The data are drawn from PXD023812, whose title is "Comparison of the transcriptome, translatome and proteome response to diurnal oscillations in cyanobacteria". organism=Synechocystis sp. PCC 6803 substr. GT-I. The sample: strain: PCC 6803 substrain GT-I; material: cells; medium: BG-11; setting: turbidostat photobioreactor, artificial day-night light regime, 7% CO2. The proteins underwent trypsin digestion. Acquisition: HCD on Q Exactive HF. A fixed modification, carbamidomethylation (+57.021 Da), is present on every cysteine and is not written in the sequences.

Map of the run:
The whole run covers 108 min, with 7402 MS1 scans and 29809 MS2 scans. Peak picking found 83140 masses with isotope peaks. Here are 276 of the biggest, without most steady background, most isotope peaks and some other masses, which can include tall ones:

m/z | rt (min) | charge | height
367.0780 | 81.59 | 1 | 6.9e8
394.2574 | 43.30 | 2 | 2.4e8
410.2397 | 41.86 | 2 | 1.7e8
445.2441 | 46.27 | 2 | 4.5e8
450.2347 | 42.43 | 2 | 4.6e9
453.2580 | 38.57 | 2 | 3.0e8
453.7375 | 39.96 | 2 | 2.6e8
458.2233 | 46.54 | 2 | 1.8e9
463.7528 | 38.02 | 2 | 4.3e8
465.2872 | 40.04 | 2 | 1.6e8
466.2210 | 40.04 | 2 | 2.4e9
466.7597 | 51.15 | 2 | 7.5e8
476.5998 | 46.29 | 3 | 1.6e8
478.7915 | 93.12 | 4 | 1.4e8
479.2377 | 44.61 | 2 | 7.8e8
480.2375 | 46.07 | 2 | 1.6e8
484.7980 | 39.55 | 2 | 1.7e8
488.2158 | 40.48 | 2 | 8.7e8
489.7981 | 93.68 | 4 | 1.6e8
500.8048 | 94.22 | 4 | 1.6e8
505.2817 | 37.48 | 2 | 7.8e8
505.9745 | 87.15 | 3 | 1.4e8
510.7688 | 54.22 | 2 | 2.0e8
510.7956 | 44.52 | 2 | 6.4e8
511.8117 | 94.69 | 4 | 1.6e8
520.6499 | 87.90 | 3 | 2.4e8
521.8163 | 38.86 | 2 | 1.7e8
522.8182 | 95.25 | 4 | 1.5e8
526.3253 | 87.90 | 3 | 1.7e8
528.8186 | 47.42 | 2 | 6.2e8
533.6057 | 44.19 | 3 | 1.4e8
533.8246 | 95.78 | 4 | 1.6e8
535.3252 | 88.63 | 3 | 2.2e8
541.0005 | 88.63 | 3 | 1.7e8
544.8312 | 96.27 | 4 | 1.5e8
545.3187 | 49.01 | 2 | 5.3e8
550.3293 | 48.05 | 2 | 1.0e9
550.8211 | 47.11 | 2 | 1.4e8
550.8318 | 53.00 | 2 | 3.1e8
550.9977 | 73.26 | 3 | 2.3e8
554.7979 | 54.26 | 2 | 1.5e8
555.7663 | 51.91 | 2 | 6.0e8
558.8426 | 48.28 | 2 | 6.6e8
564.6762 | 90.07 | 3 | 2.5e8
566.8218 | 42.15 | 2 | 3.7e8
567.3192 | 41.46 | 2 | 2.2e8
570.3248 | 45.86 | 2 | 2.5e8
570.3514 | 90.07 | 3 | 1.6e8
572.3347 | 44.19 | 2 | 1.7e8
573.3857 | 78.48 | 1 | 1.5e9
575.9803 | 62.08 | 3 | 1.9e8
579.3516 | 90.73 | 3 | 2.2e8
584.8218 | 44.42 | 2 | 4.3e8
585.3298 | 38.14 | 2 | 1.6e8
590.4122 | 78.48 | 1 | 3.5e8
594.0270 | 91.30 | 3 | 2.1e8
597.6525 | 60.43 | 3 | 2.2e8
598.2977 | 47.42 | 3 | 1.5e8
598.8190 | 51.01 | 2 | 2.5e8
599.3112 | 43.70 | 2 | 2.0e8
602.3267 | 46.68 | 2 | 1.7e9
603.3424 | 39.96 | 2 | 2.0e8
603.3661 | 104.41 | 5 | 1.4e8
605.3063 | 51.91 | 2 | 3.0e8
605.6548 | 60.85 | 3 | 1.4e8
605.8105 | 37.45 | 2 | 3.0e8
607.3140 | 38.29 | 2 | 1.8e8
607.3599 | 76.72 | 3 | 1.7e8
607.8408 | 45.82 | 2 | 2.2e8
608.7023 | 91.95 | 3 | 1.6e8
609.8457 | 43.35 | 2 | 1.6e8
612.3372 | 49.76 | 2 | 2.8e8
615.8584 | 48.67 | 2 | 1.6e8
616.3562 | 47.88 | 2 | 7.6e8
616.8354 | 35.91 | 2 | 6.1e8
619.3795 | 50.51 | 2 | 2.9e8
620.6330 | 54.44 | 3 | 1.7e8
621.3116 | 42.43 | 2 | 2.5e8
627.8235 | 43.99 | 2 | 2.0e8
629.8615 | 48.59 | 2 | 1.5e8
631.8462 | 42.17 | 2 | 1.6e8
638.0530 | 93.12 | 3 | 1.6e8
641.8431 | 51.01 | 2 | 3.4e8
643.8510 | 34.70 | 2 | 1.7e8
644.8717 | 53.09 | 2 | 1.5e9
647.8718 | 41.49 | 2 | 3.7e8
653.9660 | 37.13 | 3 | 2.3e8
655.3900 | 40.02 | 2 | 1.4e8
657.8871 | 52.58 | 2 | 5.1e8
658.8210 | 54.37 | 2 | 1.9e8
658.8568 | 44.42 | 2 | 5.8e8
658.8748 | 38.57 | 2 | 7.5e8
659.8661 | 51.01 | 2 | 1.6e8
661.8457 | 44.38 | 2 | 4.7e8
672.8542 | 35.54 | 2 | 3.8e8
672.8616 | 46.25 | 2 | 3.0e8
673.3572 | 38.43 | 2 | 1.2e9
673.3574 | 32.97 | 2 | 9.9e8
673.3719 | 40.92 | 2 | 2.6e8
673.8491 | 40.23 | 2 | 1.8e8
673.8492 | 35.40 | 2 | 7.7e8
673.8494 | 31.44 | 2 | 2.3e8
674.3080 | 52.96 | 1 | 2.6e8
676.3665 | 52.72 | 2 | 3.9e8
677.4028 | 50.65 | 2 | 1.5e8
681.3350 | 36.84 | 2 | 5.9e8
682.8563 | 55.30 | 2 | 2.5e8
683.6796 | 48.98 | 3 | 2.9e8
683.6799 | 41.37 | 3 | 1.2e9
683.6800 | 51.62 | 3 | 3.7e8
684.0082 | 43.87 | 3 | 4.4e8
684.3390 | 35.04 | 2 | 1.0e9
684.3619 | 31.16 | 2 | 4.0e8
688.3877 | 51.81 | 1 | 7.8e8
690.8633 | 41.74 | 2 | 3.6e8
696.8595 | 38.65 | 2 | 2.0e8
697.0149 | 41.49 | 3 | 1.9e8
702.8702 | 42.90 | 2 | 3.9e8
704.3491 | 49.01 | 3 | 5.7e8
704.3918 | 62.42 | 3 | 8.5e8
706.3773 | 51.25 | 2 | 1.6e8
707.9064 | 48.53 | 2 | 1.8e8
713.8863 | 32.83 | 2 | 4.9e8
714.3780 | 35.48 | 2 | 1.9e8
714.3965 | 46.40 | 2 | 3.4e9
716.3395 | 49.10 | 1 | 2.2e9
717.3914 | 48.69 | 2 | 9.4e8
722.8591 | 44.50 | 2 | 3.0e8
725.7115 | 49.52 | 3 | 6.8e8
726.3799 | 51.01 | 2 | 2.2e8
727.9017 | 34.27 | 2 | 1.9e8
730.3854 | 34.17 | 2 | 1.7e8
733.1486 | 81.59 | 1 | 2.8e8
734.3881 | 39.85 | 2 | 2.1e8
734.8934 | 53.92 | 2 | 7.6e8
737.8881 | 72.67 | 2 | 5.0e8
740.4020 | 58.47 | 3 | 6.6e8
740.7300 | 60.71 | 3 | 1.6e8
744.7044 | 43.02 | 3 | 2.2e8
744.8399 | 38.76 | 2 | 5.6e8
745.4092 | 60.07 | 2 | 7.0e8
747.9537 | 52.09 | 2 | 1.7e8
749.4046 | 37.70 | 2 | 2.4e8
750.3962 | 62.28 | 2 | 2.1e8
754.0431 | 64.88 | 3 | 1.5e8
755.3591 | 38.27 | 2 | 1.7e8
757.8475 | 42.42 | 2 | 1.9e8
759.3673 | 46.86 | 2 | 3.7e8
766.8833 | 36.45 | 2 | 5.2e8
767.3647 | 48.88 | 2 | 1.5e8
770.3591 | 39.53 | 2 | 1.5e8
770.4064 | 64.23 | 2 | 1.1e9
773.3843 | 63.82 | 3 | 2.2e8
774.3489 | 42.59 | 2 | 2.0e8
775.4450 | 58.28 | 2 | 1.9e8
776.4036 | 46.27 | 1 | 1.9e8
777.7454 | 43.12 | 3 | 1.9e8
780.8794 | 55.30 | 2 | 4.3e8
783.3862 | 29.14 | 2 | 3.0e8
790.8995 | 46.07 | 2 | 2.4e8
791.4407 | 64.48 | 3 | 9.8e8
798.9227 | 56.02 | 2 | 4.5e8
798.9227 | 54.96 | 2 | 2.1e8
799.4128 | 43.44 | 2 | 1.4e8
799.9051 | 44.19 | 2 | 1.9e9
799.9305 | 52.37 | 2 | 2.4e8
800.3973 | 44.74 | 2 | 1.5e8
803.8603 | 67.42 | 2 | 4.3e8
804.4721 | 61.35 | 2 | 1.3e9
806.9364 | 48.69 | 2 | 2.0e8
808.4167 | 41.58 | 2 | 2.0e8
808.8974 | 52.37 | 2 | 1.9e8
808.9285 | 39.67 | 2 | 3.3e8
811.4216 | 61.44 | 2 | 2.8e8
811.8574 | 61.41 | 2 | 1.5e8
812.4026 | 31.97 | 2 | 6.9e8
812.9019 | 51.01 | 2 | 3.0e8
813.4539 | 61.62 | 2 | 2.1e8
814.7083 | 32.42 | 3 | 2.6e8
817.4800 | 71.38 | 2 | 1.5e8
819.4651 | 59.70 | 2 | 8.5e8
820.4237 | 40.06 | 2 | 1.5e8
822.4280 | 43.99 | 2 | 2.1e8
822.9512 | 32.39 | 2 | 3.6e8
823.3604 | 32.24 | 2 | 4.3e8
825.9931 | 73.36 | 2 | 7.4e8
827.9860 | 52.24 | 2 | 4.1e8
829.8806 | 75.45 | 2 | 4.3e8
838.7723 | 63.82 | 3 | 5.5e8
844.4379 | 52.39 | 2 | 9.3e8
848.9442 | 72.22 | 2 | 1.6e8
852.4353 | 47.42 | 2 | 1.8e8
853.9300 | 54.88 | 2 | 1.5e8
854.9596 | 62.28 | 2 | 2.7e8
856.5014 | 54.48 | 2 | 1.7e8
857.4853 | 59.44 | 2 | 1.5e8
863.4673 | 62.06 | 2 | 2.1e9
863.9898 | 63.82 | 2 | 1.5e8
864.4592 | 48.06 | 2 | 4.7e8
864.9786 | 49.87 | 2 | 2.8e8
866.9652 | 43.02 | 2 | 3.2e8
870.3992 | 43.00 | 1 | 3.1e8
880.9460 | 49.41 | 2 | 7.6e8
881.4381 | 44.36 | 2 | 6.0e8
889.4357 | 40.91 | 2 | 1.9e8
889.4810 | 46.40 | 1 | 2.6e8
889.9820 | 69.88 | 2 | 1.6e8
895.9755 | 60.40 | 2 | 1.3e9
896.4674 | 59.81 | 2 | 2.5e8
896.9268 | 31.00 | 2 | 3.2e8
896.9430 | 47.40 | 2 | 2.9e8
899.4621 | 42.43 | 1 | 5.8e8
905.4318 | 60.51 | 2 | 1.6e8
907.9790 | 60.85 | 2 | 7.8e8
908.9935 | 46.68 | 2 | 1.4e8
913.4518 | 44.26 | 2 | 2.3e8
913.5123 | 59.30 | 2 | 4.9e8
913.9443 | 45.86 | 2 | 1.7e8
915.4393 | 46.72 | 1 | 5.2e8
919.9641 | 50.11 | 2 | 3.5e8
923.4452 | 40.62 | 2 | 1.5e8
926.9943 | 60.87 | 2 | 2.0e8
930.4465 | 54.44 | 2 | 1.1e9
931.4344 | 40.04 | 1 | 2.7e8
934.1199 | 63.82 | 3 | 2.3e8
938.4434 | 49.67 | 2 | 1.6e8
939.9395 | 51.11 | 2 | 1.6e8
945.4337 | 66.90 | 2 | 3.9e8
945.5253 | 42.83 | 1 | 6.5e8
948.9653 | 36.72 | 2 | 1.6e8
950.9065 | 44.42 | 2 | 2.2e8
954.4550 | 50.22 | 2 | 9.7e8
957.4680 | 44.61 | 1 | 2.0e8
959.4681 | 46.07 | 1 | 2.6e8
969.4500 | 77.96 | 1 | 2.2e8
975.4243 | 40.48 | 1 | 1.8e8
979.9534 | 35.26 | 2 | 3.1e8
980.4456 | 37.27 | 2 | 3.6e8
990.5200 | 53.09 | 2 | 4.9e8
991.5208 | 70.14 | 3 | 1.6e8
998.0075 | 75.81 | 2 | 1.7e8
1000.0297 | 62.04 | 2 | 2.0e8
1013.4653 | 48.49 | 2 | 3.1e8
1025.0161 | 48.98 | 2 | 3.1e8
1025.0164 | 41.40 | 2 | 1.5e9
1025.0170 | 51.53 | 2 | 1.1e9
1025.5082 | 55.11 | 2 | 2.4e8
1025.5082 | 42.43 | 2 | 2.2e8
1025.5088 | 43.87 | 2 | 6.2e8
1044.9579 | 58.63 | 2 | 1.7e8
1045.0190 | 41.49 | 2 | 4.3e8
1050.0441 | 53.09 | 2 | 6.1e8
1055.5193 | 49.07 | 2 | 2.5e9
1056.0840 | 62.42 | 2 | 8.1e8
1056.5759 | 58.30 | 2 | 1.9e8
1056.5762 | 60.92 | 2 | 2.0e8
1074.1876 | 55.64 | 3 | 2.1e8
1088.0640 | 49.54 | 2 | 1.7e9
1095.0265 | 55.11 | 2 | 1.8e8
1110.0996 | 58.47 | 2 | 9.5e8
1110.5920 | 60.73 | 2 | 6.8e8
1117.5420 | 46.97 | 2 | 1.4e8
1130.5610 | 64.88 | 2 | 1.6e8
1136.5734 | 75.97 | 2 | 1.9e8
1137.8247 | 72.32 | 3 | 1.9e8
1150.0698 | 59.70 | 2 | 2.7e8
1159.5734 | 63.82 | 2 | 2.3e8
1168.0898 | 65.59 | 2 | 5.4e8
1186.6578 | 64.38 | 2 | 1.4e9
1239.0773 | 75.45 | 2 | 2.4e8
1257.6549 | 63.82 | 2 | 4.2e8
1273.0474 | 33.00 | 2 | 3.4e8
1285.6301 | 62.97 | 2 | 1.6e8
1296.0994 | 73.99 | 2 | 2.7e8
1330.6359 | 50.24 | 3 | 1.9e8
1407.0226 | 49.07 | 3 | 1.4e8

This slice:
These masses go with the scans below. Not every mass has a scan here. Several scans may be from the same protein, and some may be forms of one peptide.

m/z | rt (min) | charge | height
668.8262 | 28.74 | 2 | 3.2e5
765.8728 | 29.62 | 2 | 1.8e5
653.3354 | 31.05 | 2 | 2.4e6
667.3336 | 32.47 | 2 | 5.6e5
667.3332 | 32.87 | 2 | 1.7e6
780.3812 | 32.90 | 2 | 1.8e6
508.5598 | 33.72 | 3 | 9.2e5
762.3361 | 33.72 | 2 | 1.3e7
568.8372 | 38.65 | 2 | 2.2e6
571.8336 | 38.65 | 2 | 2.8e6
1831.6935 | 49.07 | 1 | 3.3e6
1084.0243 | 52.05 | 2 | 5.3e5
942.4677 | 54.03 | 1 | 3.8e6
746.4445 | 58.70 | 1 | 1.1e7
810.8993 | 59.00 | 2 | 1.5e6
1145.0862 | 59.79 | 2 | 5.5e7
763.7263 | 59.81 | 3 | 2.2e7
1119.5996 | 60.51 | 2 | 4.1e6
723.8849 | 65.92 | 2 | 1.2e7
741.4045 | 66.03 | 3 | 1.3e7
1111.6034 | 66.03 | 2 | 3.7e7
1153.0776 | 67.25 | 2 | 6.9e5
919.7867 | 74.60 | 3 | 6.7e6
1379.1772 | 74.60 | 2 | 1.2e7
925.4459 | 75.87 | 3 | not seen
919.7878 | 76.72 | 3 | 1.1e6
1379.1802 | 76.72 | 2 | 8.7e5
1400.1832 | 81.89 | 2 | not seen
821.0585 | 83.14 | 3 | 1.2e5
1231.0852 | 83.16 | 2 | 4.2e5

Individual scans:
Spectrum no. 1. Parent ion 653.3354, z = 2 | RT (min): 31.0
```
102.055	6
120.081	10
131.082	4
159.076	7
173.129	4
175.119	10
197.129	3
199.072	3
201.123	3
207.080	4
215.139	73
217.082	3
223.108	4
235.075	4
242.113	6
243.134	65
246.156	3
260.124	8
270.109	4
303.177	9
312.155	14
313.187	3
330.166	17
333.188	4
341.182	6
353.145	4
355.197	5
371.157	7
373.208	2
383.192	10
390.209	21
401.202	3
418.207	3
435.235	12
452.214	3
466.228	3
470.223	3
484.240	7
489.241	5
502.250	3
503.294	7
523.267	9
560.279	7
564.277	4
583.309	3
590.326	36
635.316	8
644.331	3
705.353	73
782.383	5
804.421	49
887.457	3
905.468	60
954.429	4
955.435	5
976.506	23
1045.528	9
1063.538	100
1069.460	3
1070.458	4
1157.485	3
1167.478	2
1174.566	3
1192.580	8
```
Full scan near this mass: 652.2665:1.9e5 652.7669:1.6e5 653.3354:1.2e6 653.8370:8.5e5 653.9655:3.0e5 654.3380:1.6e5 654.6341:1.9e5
Peptide call: LESATVDSLGSAR - 0.99
Peak assignments: 102.055 imm. E; 131.082 internal SA-CO; 159.076 internal SA; 173.129 internal TV-CO; 175.119 y1; 199.072 internal ES-H2O; 201.123 internal TV; 215.139 a2; 217.082 internal ES; 242.113 internal SAT-H2O; 243.134 b2; 246.156 y2; 260.124 internal SAT; 312.155 b3-H2O; 330.166 b3; 333.188 y3; 373.208 a4; 383.192 b4-H2O; 390.209 y4; 401.202 b4; 484.240 b5-H2O; 502.250 b5; 503.294 y5; 523.267 y11-H2O++; 583.309 b6-H2O; 590.326 y6; 644.331 parent-H2O++; 705.353 y7; 804.421 y8; 887.457 y9-H2O; 905.468 y9; 976.506 y10; 1045.528 y11-H2O; 1063.538 y11; 1174.566 y12-H2O; 1192.580 y12
Apparently also in the isolation window: M[Oxidation]SDGDFAEPYR, charge 2, m/z 652.27; its peaks: 235.075 b2; 435.235 y3; 564.277 y4; 635.316 y5; 782.383 y6; 954.429 y8; 1069.460 y9

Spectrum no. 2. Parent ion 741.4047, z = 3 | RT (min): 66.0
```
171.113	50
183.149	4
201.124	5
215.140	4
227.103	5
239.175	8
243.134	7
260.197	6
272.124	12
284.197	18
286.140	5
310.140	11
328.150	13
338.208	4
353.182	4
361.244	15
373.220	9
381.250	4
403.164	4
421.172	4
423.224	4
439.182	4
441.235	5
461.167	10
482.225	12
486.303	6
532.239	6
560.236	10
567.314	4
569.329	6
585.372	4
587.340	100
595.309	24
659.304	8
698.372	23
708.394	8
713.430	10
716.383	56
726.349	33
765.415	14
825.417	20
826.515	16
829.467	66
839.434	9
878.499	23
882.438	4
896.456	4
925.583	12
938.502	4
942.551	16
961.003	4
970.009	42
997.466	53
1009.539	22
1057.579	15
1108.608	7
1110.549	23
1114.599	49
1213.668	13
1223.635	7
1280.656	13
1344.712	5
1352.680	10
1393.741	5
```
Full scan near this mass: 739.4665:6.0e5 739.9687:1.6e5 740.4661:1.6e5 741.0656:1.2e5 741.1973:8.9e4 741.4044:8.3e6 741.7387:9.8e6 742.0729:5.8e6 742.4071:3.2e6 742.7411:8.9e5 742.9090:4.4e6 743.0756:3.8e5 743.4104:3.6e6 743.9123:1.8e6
Peptide call: AVLPPGTEIMVGDLLEPETIK - 0.99
Peak assignments: 171.113 b2; 215.140 internal TI; 227.103 internal EP; 243.134 internal EI; 260.197 y2; 272.124 internal VGD; 284.197 b3; 286.140 internal GDL; 310.140 internal PET-H2O; 328.150 internal PET; 353.182 internal PPGT; 361.244 y3; 381.250 b4; 403.164 internal MVGD; 441.235 internal PETI; 482.225 internal PPGTE; 569.329 y5-H2O; 587.340 y5; 595.309 internal PPGTEI; 698.372 y6-H2O; 716.383 y6; 765.415 b8; 829.467 y7; 878.499 b9; 942.551 y8; 961.003 y18-H2O++; 970.009 y18++; 1009.539 b10; 1057.579 y9; 1108.608 b11; 1114.599 y10; 1213.668 y11; 1280.656 b13; 1344.712 y12; 1393.741 b14

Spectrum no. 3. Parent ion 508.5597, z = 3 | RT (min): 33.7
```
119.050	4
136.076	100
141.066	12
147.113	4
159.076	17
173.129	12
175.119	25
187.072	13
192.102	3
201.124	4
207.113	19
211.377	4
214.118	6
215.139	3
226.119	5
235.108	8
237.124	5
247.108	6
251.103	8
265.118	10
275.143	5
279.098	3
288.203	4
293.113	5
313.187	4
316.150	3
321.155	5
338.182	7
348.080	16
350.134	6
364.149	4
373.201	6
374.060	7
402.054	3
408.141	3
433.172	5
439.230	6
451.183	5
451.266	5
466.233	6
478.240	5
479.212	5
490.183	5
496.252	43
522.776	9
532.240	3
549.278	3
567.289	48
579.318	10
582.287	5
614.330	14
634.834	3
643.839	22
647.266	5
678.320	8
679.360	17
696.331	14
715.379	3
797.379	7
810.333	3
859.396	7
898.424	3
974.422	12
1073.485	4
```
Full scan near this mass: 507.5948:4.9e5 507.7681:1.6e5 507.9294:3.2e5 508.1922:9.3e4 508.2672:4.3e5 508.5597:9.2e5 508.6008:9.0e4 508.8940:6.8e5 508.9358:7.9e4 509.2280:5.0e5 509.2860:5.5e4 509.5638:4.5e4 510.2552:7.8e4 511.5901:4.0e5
Peptide call: GEYTVDYEAGTYR - 0.99
Peak assignments: 136.076 imm. Y; 159.076 a2; 173.129 internal TV-CO; 175.119 y1; 187.072 b2; 201.124 internal TV; 237.124 internal YT-CO; 247.108 internal YT-H2O; 251.103 internal DY-CO; 265.118 internal YT; 275.143 y5-H2O++; 279.098 internal DY; 293.113 internal EY; 316.150 internal TVD; 321.155 y2-NH3; 338.182 y2; 350.134 b3; 364.149 internal YEA; 408.141 internal DYE; 433.172 b4-H2O; 439.230 y3; 451.183 b4; 478.240 y4-H2O; 479.212 internal YTVD; 496.252 y4; 532.240 b5-H2O; 549.278 y5-H2O; 567.289 y5; 647.266 b6-H2O; 678.320 y6-H2O; 696.331 y6; 810.333 b7-H2O; 859.396 y7; 974.422 y8; 1073.485 y9
Apparently also in the isolation window: VNVAQLTSQGQSYK, charge 3, m/z 508.27; its peaks: 147.113 y1; 214.118 b2; 313.187 b3; 582.287 y5; 797.379 y7; 898.424 y8

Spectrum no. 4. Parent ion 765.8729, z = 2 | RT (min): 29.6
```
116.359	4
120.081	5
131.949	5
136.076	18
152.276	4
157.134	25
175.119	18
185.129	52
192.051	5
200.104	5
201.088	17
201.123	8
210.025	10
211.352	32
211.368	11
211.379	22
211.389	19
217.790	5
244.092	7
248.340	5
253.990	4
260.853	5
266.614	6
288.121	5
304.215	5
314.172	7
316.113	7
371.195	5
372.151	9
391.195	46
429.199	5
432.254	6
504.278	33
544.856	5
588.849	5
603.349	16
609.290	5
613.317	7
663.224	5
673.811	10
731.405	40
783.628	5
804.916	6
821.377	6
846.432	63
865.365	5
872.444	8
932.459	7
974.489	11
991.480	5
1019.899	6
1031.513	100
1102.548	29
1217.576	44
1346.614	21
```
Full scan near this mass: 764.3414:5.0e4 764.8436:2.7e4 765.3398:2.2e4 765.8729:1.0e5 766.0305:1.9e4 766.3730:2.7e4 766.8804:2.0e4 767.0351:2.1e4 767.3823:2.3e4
Peptide call: IAEN[Deamidated]AGQN[Deamidated]GAVISER - 0.99
Peak assignments: 157.134 a2; 175.119 y1; 185.129 b2; 201.088 internal AE; 201.123 internal IS; 244.092 internal QN[Deamidated]; 314.172 b3; 316.113 internal AEN[Deamidated]; 372.151 internal N[Deamidated]AGQ; 391.195 y3; 429.199 b4; 504.278 y4; 603.349 y5; 609.290 y12++; 673.811 y13++; 731.405 y7; 846.432 y8; 974.489 y9; 1031.513 y10; 1102.548 y11; 1217.576 y12; 1346.614 y13

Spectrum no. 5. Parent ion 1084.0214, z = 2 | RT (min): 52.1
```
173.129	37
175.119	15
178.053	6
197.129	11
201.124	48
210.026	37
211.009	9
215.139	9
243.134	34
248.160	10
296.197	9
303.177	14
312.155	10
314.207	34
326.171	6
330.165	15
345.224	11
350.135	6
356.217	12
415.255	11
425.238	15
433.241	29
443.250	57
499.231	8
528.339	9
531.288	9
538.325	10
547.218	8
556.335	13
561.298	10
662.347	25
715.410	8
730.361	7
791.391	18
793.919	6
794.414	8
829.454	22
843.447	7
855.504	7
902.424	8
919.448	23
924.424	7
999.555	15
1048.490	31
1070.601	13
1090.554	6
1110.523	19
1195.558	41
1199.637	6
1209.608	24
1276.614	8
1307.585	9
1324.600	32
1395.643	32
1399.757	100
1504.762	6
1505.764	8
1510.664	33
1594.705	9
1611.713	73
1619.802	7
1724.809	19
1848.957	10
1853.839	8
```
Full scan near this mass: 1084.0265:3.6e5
Peptide call: SLLEITDAEFEQETQGQTK - 0.99
Peak assignments: 173.129 a2; 197.129 internal IT-H2O; 201.124 b2; 215.139 internal IT; 243.134 internal LE; 248.160 y2; 296.197 b3-H2O; 312.155 internal ITD-H2O; 314.207 b3; 330.165 internal ITD; 356.217 internal LLE; 415.255 a4; 425.238 b4-H2O; 433.241 y4; 443.250 b4; 528.339 a5; 538.325 b5-H2O; 556.335 b5; 561.298 y5; 662.347 y6; 791.391 y7; 843.447 b8; 902.424 y8-NH3; 919.448 y8; 1048.490 y9; 1195.558 y10; 1307.585 y11-NH3; 1324.600 y11; 1395.643 y12; 1510.664 y13; 1611.713 y14; 1724.809 y15; 1853.839 y16

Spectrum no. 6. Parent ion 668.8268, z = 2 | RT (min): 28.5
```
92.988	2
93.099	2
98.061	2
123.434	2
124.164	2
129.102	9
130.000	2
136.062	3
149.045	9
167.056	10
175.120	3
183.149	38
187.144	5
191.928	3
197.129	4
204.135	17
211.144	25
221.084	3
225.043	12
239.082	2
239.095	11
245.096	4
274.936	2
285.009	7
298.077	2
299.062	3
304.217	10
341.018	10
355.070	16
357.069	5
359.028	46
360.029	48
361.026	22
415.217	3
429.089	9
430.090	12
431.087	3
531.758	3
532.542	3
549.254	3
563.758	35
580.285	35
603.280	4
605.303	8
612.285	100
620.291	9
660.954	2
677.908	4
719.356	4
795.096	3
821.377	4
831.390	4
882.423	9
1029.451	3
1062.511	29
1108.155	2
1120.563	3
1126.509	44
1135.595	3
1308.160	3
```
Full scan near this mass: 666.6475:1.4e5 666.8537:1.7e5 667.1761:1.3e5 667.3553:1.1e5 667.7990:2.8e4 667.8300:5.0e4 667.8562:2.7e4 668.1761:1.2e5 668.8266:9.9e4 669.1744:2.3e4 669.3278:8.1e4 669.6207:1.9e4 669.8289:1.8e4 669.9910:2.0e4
Peptide call: LPPM[Oxidation]YVASEEGK - 0.99
Peak assignments: 129.102 y1-H2O; 183.149 a2; 204.135 y2; 211.144 b2; 245.096 internal PM[Oxidation]; 531.758 y10-CH4SO++; 549.254 y5; 563.758 y10++; 580.285 y11-CH4SO++; 603.280 y11-H2O++; 612.285 y11++; 620.291 y6; 719.356 y7; 882.423 y8; 1029.451 y9; 1062.511 y10-CH4SO; 1126.509 y10

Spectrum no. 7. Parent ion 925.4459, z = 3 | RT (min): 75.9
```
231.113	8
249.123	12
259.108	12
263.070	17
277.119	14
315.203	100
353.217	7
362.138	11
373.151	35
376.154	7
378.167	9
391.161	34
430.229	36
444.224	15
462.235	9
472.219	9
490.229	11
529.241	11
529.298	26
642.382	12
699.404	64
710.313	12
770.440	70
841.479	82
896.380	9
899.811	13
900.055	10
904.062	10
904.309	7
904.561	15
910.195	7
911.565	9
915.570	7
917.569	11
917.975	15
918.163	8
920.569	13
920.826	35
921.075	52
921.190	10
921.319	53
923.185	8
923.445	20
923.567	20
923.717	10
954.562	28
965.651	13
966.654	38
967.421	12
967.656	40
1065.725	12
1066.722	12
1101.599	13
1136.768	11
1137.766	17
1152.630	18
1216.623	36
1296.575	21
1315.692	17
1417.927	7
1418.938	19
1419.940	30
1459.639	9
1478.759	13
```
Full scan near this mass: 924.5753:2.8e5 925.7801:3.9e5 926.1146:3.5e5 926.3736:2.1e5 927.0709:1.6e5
Peptide call: EFNVGYN[Deamidated]AASLEYVDM[Oxidation]LAAGIVDPAK - 0.95
Peak assignments: 249.123 a2; 259.108 b2-H2O; 263.070 internal DM[Oxidation]; 277.119 b2; 315.203 y3; 362.138 internal VDM[Oxidation]; 373.151 b3-H2O; 376.154 internal DM[Oxidation]L; 378.167 internal YVD; 391.161 b3; 430.229 y4; 462.235 a4; 472.219 b4-H2O; 490.229 b4; 529.241 b5-H2O; 529.298 y5; 642.382 y6; 699.404 y7; 710.313 b6; 770.440 y8; 841.479 y9; 896.380 b8; 954.562 y10; 967.421 b9; 1101.599 y11; 1152.630 y12-CH4SO; 1216.623 y12; 1296.575 b12; 1315.692 y13; 1459.639 b13; 1478.759 y14

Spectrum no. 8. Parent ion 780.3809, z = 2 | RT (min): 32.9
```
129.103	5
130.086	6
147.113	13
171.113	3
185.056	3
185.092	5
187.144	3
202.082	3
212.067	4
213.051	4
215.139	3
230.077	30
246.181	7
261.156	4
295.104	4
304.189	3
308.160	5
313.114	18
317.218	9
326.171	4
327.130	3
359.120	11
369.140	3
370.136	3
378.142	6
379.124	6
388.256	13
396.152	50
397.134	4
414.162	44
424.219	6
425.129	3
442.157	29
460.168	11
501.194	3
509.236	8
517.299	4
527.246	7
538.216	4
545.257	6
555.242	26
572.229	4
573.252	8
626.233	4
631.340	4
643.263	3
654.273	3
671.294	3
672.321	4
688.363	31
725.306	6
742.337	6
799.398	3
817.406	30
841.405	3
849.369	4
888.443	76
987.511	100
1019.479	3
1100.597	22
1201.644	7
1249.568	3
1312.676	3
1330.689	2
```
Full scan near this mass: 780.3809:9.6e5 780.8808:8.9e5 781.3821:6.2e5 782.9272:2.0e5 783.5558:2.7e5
Peptide call: DNT[Formyl]TIVAEGNEAAVK - 0.85
Peak assignments: 129.103 y1-H2O; 130.086 y1-NH3; 147.113 y1; 171.113 internal VA; 187.144 internal TI-CO; 202.082 a2; 212.067 b2-H2O; 213.051 b2-NH3; 215.139 internal TI; 230.077 b2; 246.181 y2; 317.218 y3; 359.120 b3; 388.256 y4; 442.157 b4-H2O; 460.168 b4; 517.299 y5; 545.257 a5; 555.242 b5-H2O; 573.252 b5; 631.340 y6; 672.321 b6; 688.363 y7; 799.398 y8-H2O; 817.406 y8; 888.443 y9; 987.511 y10; 1100.597 y11; 1201.644 y12; 1312.676 y13-H2O; 1330.689 y13

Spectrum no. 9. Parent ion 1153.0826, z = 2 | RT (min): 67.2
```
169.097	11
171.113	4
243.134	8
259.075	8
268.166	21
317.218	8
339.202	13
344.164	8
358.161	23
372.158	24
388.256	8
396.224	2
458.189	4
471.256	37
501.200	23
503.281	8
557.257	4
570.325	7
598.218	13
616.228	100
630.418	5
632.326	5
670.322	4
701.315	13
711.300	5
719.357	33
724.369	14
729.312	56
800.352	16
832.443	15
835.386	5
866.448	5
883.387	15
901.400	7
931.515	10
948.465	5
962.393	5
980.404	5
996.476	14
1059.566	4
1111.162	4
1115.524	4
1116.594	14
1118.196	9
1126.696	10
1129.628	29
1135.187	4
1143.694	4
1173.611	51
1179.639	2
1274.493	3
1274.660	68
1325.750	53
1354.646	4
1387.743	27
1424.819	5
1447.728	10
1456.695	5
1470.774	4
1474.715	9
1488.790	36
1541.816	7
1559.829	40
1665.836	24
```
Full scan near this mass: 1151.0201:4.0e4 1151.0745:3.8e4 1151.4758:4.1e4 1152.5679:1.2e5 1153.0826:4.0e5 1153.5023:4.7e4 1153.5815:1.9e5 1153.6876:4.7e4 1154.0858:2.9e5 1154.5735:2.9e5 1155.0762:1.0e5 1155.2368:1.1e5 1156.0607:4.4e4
Peptide call: QM[Oxidation]LEDIATLTGGQVISEDAGLK - 0.99
Peak assignments: 171.113 internal GL; 243.134 internal LE; 259.075 b2-NH3; 317.218 y3; 358.161 internal LED; 372.158 b3-NH3; 388.256 y4; 501.200 b4-NH3; 503.281 y5; 616.228 b5-NH3; 632.326 y6; 719.357 y7; 729.312 b6-NH3; 800.352 b7-NH3; 832.443 y8; 901.400 b8-NH3; 931.515 y9; 1059.566 y10; 1115.524 b10-NH3; 1116.594 y11; 1173.611 y12; 1274.660 y13; 1387.743 y14; 1456.695 b14-NH3; 1470.774 y15-H2O; 1488.790 y15; 1541.816 y16-H2O; 1559.829 y16

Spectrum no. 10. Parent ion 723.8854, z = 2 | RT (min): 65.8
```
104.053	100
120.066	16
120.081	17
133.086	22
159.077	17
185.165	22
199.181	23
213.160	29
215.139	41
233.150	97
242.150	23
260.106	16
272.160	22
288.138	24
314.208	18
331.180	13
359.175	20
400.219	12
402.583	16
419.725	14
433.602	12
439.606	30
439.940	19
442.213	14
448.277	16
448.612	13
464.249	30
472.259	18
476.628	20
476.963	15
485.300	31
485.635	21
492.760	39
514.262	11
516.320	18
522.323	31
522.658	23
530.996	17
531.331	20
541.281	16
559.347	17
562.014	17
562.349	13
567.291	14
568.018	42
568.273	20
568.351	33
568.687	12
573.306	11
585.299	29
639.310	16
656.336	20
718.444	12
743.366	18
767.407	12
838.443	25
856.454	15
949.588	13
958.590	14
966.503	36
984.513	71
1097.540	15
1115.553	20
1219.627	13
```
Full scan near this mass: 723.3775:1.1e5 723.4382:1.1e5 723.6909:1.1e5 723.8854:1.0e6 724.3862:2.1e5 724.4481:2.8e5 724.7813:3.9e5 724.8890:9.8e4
Peptide call: SALQNAASIAGMVLT - 0.99
Peak assignments: 104.053 imm. M; 120.066 y1; 159.077 b2; 185.165 internal VL-CO; 213.160 internal VL; 215.139 y2-H2O; 233.150 y2; 242.150 internal LQ; 260.106 internal AGM; 272.160 b3; 288.138 internal GMV; 314.208 y3-H2O; 359.175 internal AGMV; 400.219 b4; 514.262 b5; 567.291 b6-H2O; 568.273 b6-NH3; 573.306 y6-H2O; 585.299 b6; 639.310 b7-NH3; 656.336 b7; 743.366 b8; 838.443 b9-H2O; 856.454 b9; 966.503 b11-H2O; 984.513 b11; 1097.540 b12-H2O; 1115.553 b12

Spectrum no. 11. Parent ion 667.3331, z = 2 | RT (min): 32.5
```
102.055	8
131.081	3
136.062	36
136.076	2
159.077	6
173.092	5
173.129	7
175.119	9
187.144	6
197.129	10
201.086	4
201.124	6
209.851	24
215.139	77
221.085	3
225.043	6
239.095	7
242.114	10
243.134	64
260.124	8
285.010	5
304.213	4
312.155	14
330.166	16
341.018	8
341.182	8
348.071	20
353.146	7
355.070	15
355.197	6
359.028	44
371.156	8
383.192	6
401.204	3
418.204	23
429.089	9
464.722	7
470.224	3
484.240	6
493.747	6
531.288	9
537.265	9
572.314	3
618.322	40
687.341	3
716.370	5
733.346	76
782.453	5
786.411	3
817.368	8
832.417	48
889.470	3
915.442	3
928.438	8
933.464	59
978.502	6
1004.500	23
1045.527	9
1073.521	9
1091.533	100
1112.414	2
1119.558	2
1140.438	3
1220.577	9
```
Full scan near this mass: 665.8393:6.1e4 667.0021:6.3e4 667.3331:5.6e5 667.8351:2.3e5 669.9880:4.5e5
Compared with scan 1, this peptide measures about 28.00 Da heavier. The peaks in common include that scan's b2, b3, b4 and y1. Moved by the same mass: that scan's y4 to 418.204, y5 to 531.288, y6 to 618.322, y7 to 733.346, y8 to 832.417.
Peptide call: LESATVDSLGS[Formyl]AR - 0.85
Peak assignments: 102.055 imm. E; 131.081 internal SA-CO; 159.077 internal SA; 173.092 internal AT; 173.129 internal TV-CO; 175.119 y1; 201.124 internal TV; 215.139 a2; 242.114 internal SAT-H2O; 243.134 b2; 260.124 internal SAT; 312.155 b3-H2O; 330.166 b3; 383.192 b4-H2O; 401.204 b4; 418.204 y4; 484.240 b5-H2O; 493.747 y10-H2O++; 531.288 y5; 537.265 y11-H2O++; 618.322 y6; 733.346 y7; 832.417 y8; 933.464 y9; 1004.500 y10; 1073.521 y11-H2O; 1091.533 y11; 1220.577 y12

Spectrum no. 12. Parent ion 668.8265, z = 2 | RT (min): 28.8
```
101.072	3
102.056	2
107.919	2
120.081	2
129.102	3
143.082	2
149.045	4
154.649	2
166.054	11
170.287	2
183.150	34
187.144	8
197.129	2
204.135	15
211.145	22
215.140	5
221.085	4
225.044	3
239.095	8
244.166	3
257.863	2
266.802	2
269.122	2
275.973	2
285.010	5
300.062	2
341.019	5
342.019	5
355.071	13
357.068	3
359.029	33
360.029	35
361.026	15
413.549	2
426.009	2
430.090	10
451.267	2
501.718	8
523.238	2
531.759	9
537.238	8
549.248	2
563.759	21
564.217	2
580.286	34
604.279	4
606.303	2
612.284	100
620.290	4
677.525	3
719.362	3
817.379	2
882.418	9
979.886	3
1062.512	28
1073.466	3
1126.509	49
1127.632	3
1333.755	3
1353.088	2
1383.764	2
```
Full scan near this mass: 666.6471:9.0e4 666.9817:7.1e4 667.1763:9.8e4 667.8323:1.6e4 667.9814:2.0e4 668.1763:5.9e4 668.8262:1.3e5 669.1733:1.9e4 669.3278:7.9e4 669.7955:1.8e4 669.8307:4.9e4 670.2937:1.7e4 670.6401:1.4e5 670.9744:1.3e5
Same precursor as scan 6 and at about the same time. Recurring here: that scan's y2, y5, y6, y7, y8, y10, y10++ and y11++.
Peptide call: LPPM[Oxidation]YVASEEGK - 0.99
Peak assignments: 102.056 imm. E; 129.102 y1-H2O; 183.150 a2; 204.135 y2; 211.145 b2; 531.759 y10-CH4SO++; 549.248 y5; 563.759 y10++; 580.286 y11-CH4SO++; 604.279 internal PPM[Oxidation]YV; 612.284 y11++; 620.290 y6; 719.362 y7; 882.418 y8; 1062.512 y10-CH4SO; 1126.509 y10

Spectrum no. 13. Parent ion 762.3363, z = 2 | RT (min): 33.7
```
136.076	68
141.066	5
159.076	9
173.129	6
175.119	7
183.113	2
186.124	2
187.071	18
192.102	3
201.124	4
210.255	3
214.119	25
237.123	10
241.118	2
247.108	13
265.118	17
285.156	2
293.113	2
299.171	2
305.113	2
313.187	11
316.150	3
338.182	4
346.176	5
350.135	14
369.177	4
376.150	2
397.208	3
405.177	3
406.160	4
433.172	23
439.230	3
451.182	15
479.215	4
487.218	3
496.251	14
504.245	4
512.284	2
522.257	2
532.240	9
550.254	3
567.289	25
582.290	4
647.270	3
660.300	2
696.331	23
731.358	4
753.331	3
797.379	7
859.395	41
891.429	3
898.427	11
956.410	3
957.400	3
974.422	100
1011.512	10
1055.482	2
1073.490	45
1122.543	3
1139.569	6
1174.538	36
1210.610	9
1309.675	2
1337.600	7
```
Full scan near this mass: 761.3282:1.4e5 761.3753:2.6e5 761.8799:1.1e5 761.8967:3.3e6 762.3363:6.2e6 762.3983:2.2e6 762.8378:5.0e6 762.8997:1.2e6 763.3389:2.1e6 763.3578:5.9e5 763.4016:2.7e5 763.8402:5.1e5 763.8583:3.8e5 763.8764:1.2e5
The same neutral mass as scan 3, at another charge and at about the same time. The peaks in common include scan 3's y2, y3, y4, y5, y6, y7, y8 and y9.
Peptide call: GEYTVDYEAGTYR - 0.99
Peak assignments: 136.076 imm. Y; 159.076 a2; 173.129 internal TV-CO; 175.119 y1; 183.113 internal TV-H2O; 187.071 b2; 201.124 internal TV; 237.123 internal YT-CO; 247.108 internal YT-H2O; 265.118 internal YT; 293.113 internal EY; 316.150 internal TVD; 338.182 y2; 350.135 b3; 433.172 b4-H2O; 439.230 y3; 451.182 b4; 479.215 internal YTVD; 496.251 y4; 522.257 a5; 532.240 b5-H2O; 550.254 b5; 567.289 y5; 647.270 b6-H2O; 660.300 y11-H2O++; 696.331 y6; 753.331 parent-H2O++; 859.395 y7; 956.410 y8-H2O; 974.422 y8; 1055.482 y9-H2O; 1073.490 y9; 1174.538 y10; 1337.600 y11
Apparently also in the isolation window: VNVAQLTSQGQSYK, charge 2, m/z 761.90; its peaks: 214.119 b2; 313.187 b3; 397.208 y3; 512.284 b5; 582.290 y5; 797.379 y7; 898.427 y8; 1011.512 y9; 1139.569 y10; 1210.610 y11; 1309.675 y12

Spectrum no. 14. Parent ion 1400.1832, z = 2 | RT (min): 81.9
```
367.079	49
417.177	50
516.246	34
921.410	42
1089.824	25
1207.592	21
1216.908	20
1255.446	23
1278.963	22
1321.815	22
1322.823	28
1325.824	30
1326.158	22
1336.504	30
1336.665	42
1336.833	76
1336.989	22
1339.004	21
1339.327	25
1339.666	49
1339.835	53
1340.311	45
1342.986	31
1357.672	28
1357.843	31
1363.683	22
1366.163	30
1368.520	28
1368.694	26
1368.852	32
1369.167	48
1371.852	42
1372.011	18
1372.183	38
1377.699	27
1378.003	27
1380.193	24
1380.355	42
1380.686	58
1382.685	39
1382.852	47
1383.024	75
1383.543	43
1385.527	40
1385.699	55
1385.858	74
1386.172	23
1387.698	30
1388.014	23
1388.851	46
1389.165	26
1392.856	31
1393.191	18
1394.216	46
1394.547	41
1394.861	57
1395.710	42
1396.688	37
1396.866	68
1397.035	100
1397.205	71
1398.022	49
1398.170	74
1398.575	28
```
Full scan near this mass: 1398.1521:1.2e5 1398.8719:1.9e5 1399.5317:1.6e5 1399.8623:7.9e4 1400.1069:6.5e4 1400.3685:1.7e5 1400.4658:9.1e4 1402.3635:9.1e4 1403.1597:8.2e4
Peptide call: not identified

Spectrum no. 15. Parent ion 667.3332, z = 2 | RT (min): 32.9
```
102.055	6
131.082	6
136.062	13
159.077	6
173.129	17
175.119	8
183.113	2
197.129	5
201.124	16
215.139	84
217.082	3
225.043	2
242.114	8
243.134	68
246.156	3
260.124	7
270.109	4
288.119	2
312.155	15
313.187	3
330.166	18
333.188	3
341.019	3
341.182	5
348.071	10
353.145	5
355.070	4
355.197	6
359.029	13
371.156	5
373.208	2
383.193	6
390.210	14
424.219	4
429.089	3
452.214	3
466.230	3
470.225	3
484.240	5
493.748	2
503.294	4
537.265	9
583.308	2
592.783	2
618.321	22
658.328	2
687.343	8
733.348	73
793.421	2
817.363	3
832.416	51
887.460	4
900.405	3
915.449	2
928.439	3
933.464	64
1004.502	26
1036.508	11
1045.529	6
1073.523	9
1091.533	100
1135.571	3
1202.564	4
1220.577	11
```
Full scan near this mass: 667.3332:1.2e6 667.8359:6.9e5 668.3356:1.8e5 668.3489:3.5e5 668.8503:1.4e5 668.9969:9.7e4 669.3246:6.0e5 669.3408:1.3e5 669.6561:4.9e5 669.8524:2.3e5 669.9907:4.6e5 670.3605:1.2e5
Same precursor as scan 11 and at about the same time. A modification may sit on another residue here, which would move the fragments between the two sites. Shared peaks include scan 11's y1, y6, y7, y8, y9, y10, y11 and y12.
Peptide call: LESATVDS[Formyl]LGSAR - 0.90
Peak assignments: 102.055 imm. E; 131.082 internal SA-CO; 159.077 internal SA; 173.129 internal TV-CO; 175.119 y1; 183.113 internal TV-H2O; 201.124 internal TV; 215.139 a2; 217.082 internal ES; 242.114 internal SAT-H2O; 243.134 b2; 246.156 y2; 260.124 internal SAT; 270.109 internal ESA-H2O; 288.119 internal ESA; 312.155 b3-H2O; 330.166 b3; 333.188 y3; 383.193 b4-H2O; 390.210 y4; 484.240 b5-H2O; 493.748 y10-H2O++; 503.294 y5; 537.265 y11-H2O++; 583.308 b6-H2O; 618.321 y6; 658.328 parent-H2O++; 733.348 y7; 832.416 y8; 915.449 y9-H2O; 933.464 y9; 1004.502 y10; 1073.523 y11-H2O; 1091.533 y11; 1202.564 y12-H2O; 1220.577 y12

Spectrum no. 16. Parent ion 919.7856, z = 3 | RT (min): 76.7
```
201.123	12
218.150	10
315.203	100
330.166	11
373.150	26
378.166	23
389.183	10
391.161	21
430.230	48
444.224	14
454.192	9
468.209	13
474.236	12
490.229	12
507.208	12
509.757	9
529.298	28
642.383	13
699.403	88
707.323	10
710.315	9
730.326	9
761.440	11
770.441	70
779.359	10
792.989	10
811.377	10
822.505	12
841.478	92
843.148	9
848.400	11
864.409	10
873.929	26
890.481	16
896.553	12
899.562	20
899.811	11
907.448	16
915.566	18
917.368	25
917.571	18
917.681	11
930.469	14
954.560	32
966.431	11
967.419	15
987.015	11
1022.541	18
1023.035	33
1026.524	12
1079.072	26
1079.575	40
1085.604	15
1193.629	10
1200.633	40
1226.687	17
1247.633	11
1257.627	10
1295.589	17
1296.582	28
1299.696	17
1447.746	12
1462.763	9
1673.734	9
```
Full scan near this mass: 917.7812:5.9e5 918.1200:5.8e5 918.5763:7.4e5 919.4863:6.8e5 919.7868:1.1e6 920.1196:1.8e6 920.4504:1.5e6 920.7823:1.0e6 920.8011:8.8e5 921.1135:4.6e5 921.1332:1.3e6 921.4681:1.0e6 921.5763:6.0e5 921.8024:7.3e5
Relative to scan 7, the neutral mass is about 16.98 Da lighter. Shared peaks include scan 7's y3, y4, y5, y6, y7, y8, y9 and y10.
Peptide call: EFNVGYNAASLEYVDMLAAGIVDPAK - 0.99
Peak assignments: 201.123 y2-NH3; 218.150 y2; 315.203 y3; 330.166 internal SLE; 373.150 b3-H2O; 378.166 internal YVD; 391.161 b3; 430.230 y4; 490.229 b4; 507.208 internal EYVD; 529.298 y5; 642.383 y6; 699.403 y7; 710.315 b6; 770.441 y8; 841.478 y9; 954.560 y10; 966.431 b9; 1085.604 y11; 1200.633 y12; 1295.589 b12; 1299.696 y13; 1462.763 y14

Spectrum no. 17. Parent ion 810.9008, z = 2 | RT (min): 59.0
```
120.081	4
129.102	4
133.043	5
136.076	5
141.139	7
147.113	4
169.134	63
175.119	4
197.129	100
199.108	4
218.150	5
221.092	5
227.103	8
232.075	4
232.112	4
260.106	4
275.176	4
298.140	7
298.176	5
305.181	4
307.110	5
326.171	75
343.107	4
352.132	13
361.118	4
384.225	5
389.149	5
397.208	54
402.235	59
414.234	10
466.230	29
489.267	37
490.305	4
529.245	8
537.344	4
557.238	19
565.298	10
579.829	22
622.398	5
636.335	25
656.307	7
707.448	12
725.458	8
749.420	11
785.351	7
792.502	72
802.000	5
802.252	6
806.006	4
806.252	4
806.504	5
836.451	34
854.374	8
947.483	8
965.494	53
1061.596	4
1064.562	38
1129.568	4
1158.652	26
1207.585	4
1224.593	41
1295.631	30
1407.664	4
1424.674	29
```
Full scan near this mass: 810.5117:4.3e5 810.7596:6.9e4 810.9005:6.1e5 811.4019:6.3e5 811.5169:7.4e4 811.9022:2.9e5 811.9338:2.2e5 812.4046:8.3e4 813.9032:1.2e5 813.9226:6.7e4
Peptide call: [Delta:H(2)C(2)]-VAEACVESLFSPSAK - 0.85
Peak assignments: 120.081 imm. F; 129.102 y1-H2O; 133.043 imm. C(cam); 147.113 y1; 169.134 a2; 197.129 b2; 218.150 y2; 232.075 internal AC; 232.112 internal CV-CO; 260.106 internal CV; 298.176 a3; 305.181 y3; 326.171 b3; 343.107 internal EAC-H2O; 361.118 internal EAC; 384.225 y4-H2O; 389.149 internal CVE; 397.208 b4; 402.235 y4; 489.267 y5; 529.245 a5; 557.238 b5; 636.335 y6; 656.307 b6; 749.420 y7; 785.351 b7; 836.451 y8; 854.374 b8-H2O; 947.483 y9-H2O; 965.494 y9; 1064.562 y10; 1224.593 y11; 1295.631 y12; 1424.674 y13

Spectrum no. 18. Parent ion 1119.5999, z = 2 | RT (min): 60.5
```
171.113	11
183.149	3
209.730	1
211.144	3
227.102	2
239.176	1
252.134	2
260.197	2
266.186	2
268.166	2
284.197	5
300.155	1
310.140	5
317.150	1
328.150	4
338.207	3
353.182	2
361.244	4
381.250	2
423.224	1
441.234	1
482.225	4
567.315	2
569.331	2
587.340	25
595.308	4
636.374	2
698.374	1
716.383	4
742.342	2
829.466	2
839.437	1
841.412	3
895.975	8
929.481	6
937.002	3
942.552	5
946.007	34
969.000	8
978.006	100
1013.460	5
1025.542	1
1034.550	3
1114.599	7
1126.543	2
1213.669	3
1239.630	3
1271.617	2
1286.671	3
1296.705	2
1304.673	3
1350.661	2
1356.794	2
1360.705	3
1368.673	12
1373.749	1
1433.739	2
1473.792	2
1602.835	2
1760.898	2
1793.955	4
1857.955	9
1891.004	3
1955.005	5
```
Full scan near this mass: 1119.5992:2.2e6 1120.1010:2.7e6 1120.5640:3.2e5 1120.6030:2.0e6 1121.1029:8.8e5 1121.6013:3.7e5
Against scan 2, this peptide measures about 15.99 Da heavier. Shared peaks include that scan's y2, y3, y5, y6, y7, y8, y10 and y11. Moved by the same mass, divided by the ion's charge: that scan's b10 to 1025.542, y12 to 1360.705, y18++ to 978.006.
Peptide call: AVLPPGTEIM[Oxidation]VGDLLEPETIK - 0.99
Peak assignments: 171.113 b2; 183.149 internal LP-CO; 211.144 internal LP; 227.102 internal EP; 252.134 internal PPG; 260.197 y2; 266.186 b3-H2O; 284.197 b3; 310.140 internal PET-H2O; 328.150 internal PET; 353.182 internal PPGT; 361.244 y3; 381.250 b4; 441.234 internal PETI; 482.225 internal PPGTE; 569.331 y5-H2O; 587.340 y5; 595.308 internal PPGTEI; 636.374 b7; 698.374 y6-H2O; 716.383 y6; 829.466 y7; 929.481 y17++; 942.552 y8; 946.007 y18-CH4SO++; 969.000 y18-H2O++; 978.006 y18++; 1025.542 b10; 1034.550 y19++; 1114.599 y10; 1213.669 y11; 1296.705 y12-CH4SO; 1360.705 y12; 1473.792 y13; 1602.835 y14; 1760.898 y16; 1793.955 y17-CH4SO; 1857.955 y17; 1891.004 y18-CH4SO; 1955.005 y18

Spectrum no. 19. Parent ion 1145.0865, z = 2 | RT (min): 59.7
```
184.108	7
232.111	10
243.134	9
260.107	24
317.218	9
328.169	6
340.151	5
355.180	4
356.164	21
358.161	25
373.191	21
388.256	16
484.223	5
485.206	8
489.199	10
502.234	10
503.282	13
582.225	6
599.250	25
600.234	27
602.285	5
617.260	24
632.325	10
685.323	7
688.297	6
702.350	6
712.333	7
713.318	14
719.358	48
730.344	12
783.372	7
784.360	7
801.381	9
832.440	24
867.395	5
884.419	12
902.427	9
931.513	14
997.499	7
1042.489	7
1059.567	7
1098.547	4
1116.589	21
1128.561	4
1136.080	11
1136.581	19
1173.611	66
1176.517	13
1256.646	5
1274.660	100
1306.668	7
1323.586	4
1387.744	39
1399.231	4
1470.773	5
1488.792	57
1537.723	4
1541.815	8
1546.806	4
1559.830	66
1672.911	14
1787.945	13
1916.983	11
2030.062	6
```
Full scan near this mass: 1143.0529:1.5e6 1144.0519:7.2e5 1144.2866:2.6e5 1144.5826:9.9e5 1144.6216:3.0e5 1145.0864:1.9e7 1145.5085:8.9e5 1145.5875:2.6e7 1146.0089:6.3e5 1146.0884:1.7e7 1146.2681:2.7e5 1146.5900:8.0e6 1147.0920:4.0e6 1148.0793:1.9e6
Relative to scan 9, this peptide measures about 15.99 Da lighter. Shared peaks include scan 9's y9, y10, y11, y12, y13, y14, y15 and y16.
Peptide call: QMLEDIATLTGGQVISEDAGLK - 0.99
Peak assignments: 232.111 a2; 243.134 internal LE; 260.107 b2; 317.218 y3; 340.151 internal LED-H2O; 355.180 b3-H2O; 356.164 b3-NH3; 358.161 internal LED; 373.191 b3; 388.256 y4; 484.223 b4-H2O; 485.206 b4-NH3; 489.199 internal MLED; 502.234 b4; 503.282 y5; 599.250 b5-H2O; 600.234 b5-NH3; 617.260 b5; 632.325 y6; 702.350 a6; 712.333 b6-H2O; 713.318 b6-NH3; 719.358 y7; 730.344 b6; 783.372 b7-H2O; 784.360 b7-NH3; 801.381 b7; 832.440 y8; 884.419 b8-H2O; 902.427 b8; 931.513 y9; 997.499 b9-H2O; 1059.567 y10; 1098.547 b10-H2O; 1116.589 y11; 1136.080 parent-H2O++; 1136.581 parent-NH3++; 1173.611 y12; 1256.646 y13-H2O; 1274.660 y13; 1387.744 y14; 1470.773 y15-H2O; 1488.792 y15; 1541.815 y16-H2O; 1559.830 y16; 1672.911 y17; 1787.945 y18; 1916.983 y19; 2030.062 y20

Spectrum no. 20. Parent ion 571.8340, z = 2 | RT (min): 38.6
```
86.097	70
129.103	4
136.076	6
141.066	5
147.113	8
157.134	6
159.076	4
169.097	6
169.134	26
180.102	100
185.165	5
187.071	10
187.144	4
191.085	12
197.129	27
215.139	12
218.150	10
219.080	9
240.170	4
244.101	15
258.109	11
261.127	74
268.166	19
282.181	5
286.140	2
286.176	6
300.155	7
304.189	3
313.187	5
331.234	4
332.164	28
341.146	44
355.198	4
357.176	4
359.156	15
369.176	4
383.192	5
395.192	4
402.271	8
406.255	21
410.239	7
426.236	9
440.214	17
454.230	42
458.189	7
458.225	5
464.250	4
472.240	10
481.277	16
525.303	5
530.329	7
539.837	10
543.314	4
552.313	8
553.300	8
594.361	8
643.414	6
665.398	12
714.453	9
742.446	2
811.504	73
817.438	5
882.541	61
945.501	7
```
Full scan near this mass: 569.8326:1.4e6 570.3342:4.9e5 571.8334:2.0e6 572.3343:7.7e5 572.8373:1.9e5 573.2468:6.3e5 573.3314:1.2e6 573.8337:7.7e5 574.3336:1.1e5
Peptide call: LM[Oxidation]APAIQAIAK - 0.99
Peak assignments: 86.097 imm. L/I; 129.103 y1-H2O; 147.113 y1; 197.129 b2-CH4SO; 218.150 y2; 261.127 b2; 268.166 b3-CH4SO; 282.181 internal PAI; 313.187 internal AIQ; 331.234 y3; 332.164 b3; 402.271 y4; 406.255 y8++; 410.239 internal PAIQ; 481.277 internal PAIQA; 530.329 y5; 539.837 parent-CH4SO++; 594.361 internal PAIQAI; 643.414 y6; 714.453 y7; 811.504 y8; 882.541 y9

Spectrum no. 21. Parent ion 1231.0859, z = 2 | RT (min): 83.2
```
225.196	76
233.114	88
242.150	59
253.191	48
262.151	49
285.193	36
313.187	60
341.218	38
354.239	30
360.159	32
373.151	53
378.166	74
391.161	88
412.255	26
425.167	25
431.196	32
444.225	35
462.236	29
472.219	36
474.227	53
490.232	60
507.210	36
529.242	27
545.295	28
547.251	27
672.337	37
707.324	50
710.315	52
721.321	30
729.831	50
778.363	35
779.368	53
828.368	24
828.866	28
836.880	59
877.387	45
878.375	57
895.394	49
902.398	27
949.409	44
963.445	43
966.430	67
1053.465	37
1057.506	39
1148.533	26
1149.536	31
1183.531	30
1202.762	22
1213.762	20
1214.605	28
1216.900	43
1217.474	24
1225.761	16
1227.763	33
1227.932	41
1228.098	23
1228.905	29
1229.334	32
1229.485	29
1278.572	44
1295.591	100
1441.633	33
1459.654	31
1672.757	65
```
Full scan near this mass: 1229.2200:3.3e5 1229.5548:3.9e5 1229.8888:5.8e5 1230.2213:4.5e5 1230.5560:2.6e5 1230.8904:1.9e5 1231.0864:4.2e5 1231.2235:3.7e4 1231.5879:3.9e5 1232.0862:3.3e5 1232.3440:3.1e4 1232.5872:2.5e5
Against scan 16, this peptide measures about 296.18 Da lighter. Recurring here: that scan's b3, b4, b6, b9 and b12. Shifted by that mass: that scan's y5 to 233.114 (y2 here), y9 to 545.295 (y6 here).
Peptide call: EFNVGYNAASLEYVDMLAAGIVD - 0.99
Peak assignments: 233.114 y2; 242.150 internal AGI; 313.187 internal LAAG; 341.218 internal AGIV; 360.159 internal DML; 373.151 b3-H2O; 378.166 internal YVD; 391.161 b3; 431.196 internal DMLA; 462.236 a4; 472.219 b4-H2O; 490.232 b4; 507.210 internal EYVD; 529.242 b5-H2O; 545.295 y6; 547.251 b5; 710.315 b6; 877.387 b8-H2O; 878.375 b8-NH3; 895.394 b8; 949.409 b9-NH3; 966.430 b9; 1053.465 b10; 1148.533 b11-H2O; 1149.536 b11-H2O isotope; 1278.572 b12-NH3; 1295.591 b12; 1441.633 b13-NH3; 1672.757 b15

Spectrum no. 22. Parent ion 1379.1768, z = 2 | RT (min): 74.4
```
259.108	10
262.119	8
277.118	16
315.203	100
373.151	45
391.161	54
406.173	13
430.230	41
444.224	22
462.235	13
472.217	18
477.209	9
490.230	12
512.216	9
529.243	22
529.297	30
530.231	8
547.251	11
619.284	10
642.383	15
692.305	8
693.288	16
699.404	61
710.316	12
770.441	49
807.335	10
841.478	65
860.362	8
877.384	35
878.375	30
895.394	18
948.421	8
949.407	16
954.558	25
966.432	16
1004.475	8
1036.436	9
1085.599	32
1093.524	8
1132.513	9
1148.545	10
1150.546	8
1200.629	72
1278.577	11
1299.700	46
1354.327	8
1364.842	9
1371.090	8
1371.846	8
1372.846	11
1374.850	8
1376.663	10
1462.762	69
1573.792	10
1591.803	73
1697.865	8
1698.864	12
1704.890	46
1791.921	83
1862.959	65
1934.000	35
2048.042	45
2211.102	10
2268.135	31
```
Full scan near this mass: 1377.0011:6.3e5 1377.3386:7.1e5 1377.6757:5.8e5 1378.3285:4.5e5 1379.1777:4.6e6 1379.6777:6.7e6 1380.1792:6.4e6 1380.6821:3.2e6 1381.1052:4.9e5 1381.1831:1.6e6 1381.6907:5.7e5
The same neutral mass as scan 16, in a different charge state, but 2 min earlier. Shared peaks include scan 16's y7, y8, y9, y10, y11, y12, y13 and y14.
Peptide call: EFNVGYNAASLEYVDMLAAGIVDPAK - 0.99
Peak assignments: 259.108 b2-H2O; 262.119 internal FN; 277.118 b2; 315.203 y3; 373.151 b3-H2O; 391.161 b3; 406.173 internal GYNA; 430.230 y4; 462.235 a4; 472.217 b4-H2O; 490.230 b4; 529.243 b5-H2O; 529.297 y5; 547.251 b5; 642.383 y6; 692.305 b6-H2O; 693.288 b6-NH3; 699.404 y7; 710.316 b6; 770.441 y8; 807.335 b7-NH3; 841.478 y9; 877.384 b8-H2O; 878.375 b8-NH3; 895.394 b8; 948.421 b9-H2O; 949.407 b9-NH3; 954.558 y10; 966.432 b9; 1036.436 b10-NH3; 1085.599 y11; 1148.545 b11-H2O; 1200.629 y12; 1299.700 y13; 1462.762 y14; 1573.792 y15-H2O; 1591.803 y15; 1704.890 y16; 1791.921 y17; 1862.959 y18; 1934.000 y19; 2048.042 y20; 2211.102 y21; 2268.135 y22

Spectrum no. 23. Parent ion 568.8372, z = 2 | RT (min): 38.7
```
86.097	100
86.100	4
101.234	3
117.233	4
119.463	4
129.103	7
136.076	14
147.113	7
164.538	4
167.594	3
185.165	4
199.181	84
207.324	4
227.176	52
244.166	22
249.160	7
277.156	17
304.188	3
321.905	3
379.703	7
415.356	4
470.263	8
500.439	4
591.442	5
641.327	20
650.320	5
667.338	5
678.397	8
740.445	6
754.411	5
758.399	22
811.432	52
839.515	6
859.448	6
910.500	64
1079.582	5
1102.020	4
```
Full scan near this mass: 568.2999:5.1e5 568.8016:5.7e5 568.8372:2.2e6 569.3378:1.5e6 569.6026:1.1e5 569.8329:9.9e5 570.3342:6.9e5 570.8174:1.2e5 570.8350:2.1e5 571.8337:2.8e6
Peptide call: LIVGLGNPEPK - 0.99
Peak assignments: 86.097 imm. L/I; 129.103 y1-H2O; 147.113 y1; 199.181 a2; 227.176 b2; 244.166 y2; 470.263 y4; 641.327 y6; 754.411 y7; 811.432 y8; 910.500 y9

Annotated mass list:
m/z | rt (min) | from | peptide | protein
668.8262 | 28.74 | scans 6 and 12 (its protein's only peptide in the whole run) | LPPM[Oxidation]YVASEEGK | Sll1739 protein (P73385) (rests on one peptide)
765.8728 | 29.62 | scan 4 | IAEN[Deamidated]AGQN[Deamidated]GAVISER | groEL1
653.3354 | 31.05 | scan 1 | LESATVDSLGSAR | groEL1
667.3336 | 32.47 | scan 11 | LESATVDSLGS[Formyl]AR | groEL1
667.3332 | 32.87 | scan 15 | LESATVDS[Formyl]LGSAR | groEL1
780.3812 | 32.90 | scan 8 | DNT[Formyl]TIVAEGNEAAVK | groEL1
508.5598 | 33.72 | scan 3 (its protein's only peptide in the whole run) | GEYTVDYEAGTYR | Ssr0693 protein (P74793) (rests on one peptide)
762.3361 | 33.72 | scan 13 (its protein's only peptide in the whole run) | GEYTVDYEAGTYR | Ssr0693 protein (P74793) (rests on one peptide)
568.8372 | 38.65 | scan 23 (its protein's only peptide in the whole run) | LIVGLGNPEPK | pth (rests on one peptide)
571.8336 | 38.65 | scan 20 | LM[Oxidation]APAIQAIAK | slr1139
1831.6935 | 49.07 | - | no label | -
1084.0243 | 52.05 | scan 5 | SLLEITDAEFEQETQGQTK | slr1139
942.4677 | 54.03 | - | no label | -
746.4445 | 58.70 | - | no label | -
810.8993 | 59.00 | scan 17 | [Delta:H(2)C(2)]-VAEACVESLFSPSAK | ycf39
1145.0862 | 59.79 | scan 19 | QMLEDIATLTGGQVISEDAGLK | groEL1
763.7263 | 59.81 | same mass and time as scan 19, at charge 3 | QMLEDIATLTGGQVISEDAGLK | groEL1
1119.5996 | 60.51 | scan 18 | AVLPPGTEIM[Oxidation]VGDLLEPETIK | ycf39
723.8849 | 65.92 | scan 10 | SALQNAASIAGMVLT | groEL1 (or a close relative)
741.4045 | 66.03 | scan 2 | AVLPPGTEIMVGDLLEPETIK | ycf39
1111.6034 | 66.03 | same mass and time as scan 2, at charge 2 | AVLPPGTEIMVGDLLEPETIK | ycf39
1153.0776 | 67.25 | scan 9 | QM[Oxidation]LEDIATLTGGQVISEDAGLK | groEL1
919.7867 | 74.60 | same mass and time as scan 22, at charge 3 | EFNVGYNAASLEYVDMLAAGIVDPAK | groEL1
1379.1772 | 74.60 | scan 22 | EFNVGYNAASLEYVDMLAAGIVDPAK | groEL1
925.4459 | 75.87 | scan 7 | EFNVGYN[Deamidated]AASLEYVDM[Oxidation]LAAGIVDPAK | groEL1
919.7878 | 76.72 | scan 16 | EFNVGYNAASLEYVDMLAAGIVDPAK | groEL1
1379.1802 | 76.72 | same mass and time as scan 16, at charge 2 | EFNVGYNAASLEYVDMLAAGIVDPAK | groEL1
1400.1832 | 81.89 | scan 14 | no label | -
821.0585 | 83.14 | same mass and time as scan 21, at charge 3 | EFNVGYNAASLEYVDMLAAGIVD | groEL1
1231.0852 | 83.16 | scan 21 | EFNVGYNAASLEYVDMLAAGIVD | groEL1

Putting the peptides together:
- Scans 1, 4, 7, 8, 9, 10, 11, 15, 16, 19, 21 and 22: 7 peptides of Chaperonin GroEL 1 (groEL1, Q05972). These scans cover residues 286-320, 327-341, 454-468, 473-498 and 502-516 of its 541 residues. 1 of the peptides could also come from a close relative.
- Scans 2, 17 and 18: 2 peptides of Ycf39 protein (ycf39, P74029). These scans cover residues 39-59 and 180-194 of its 219 residues.
- Scans 5 and 20: 2 peptides of Thioredoxin-like protein slr1139 (slr1139, P73263). These scans cover residues 2-20 and 36-46 of its 109 residues.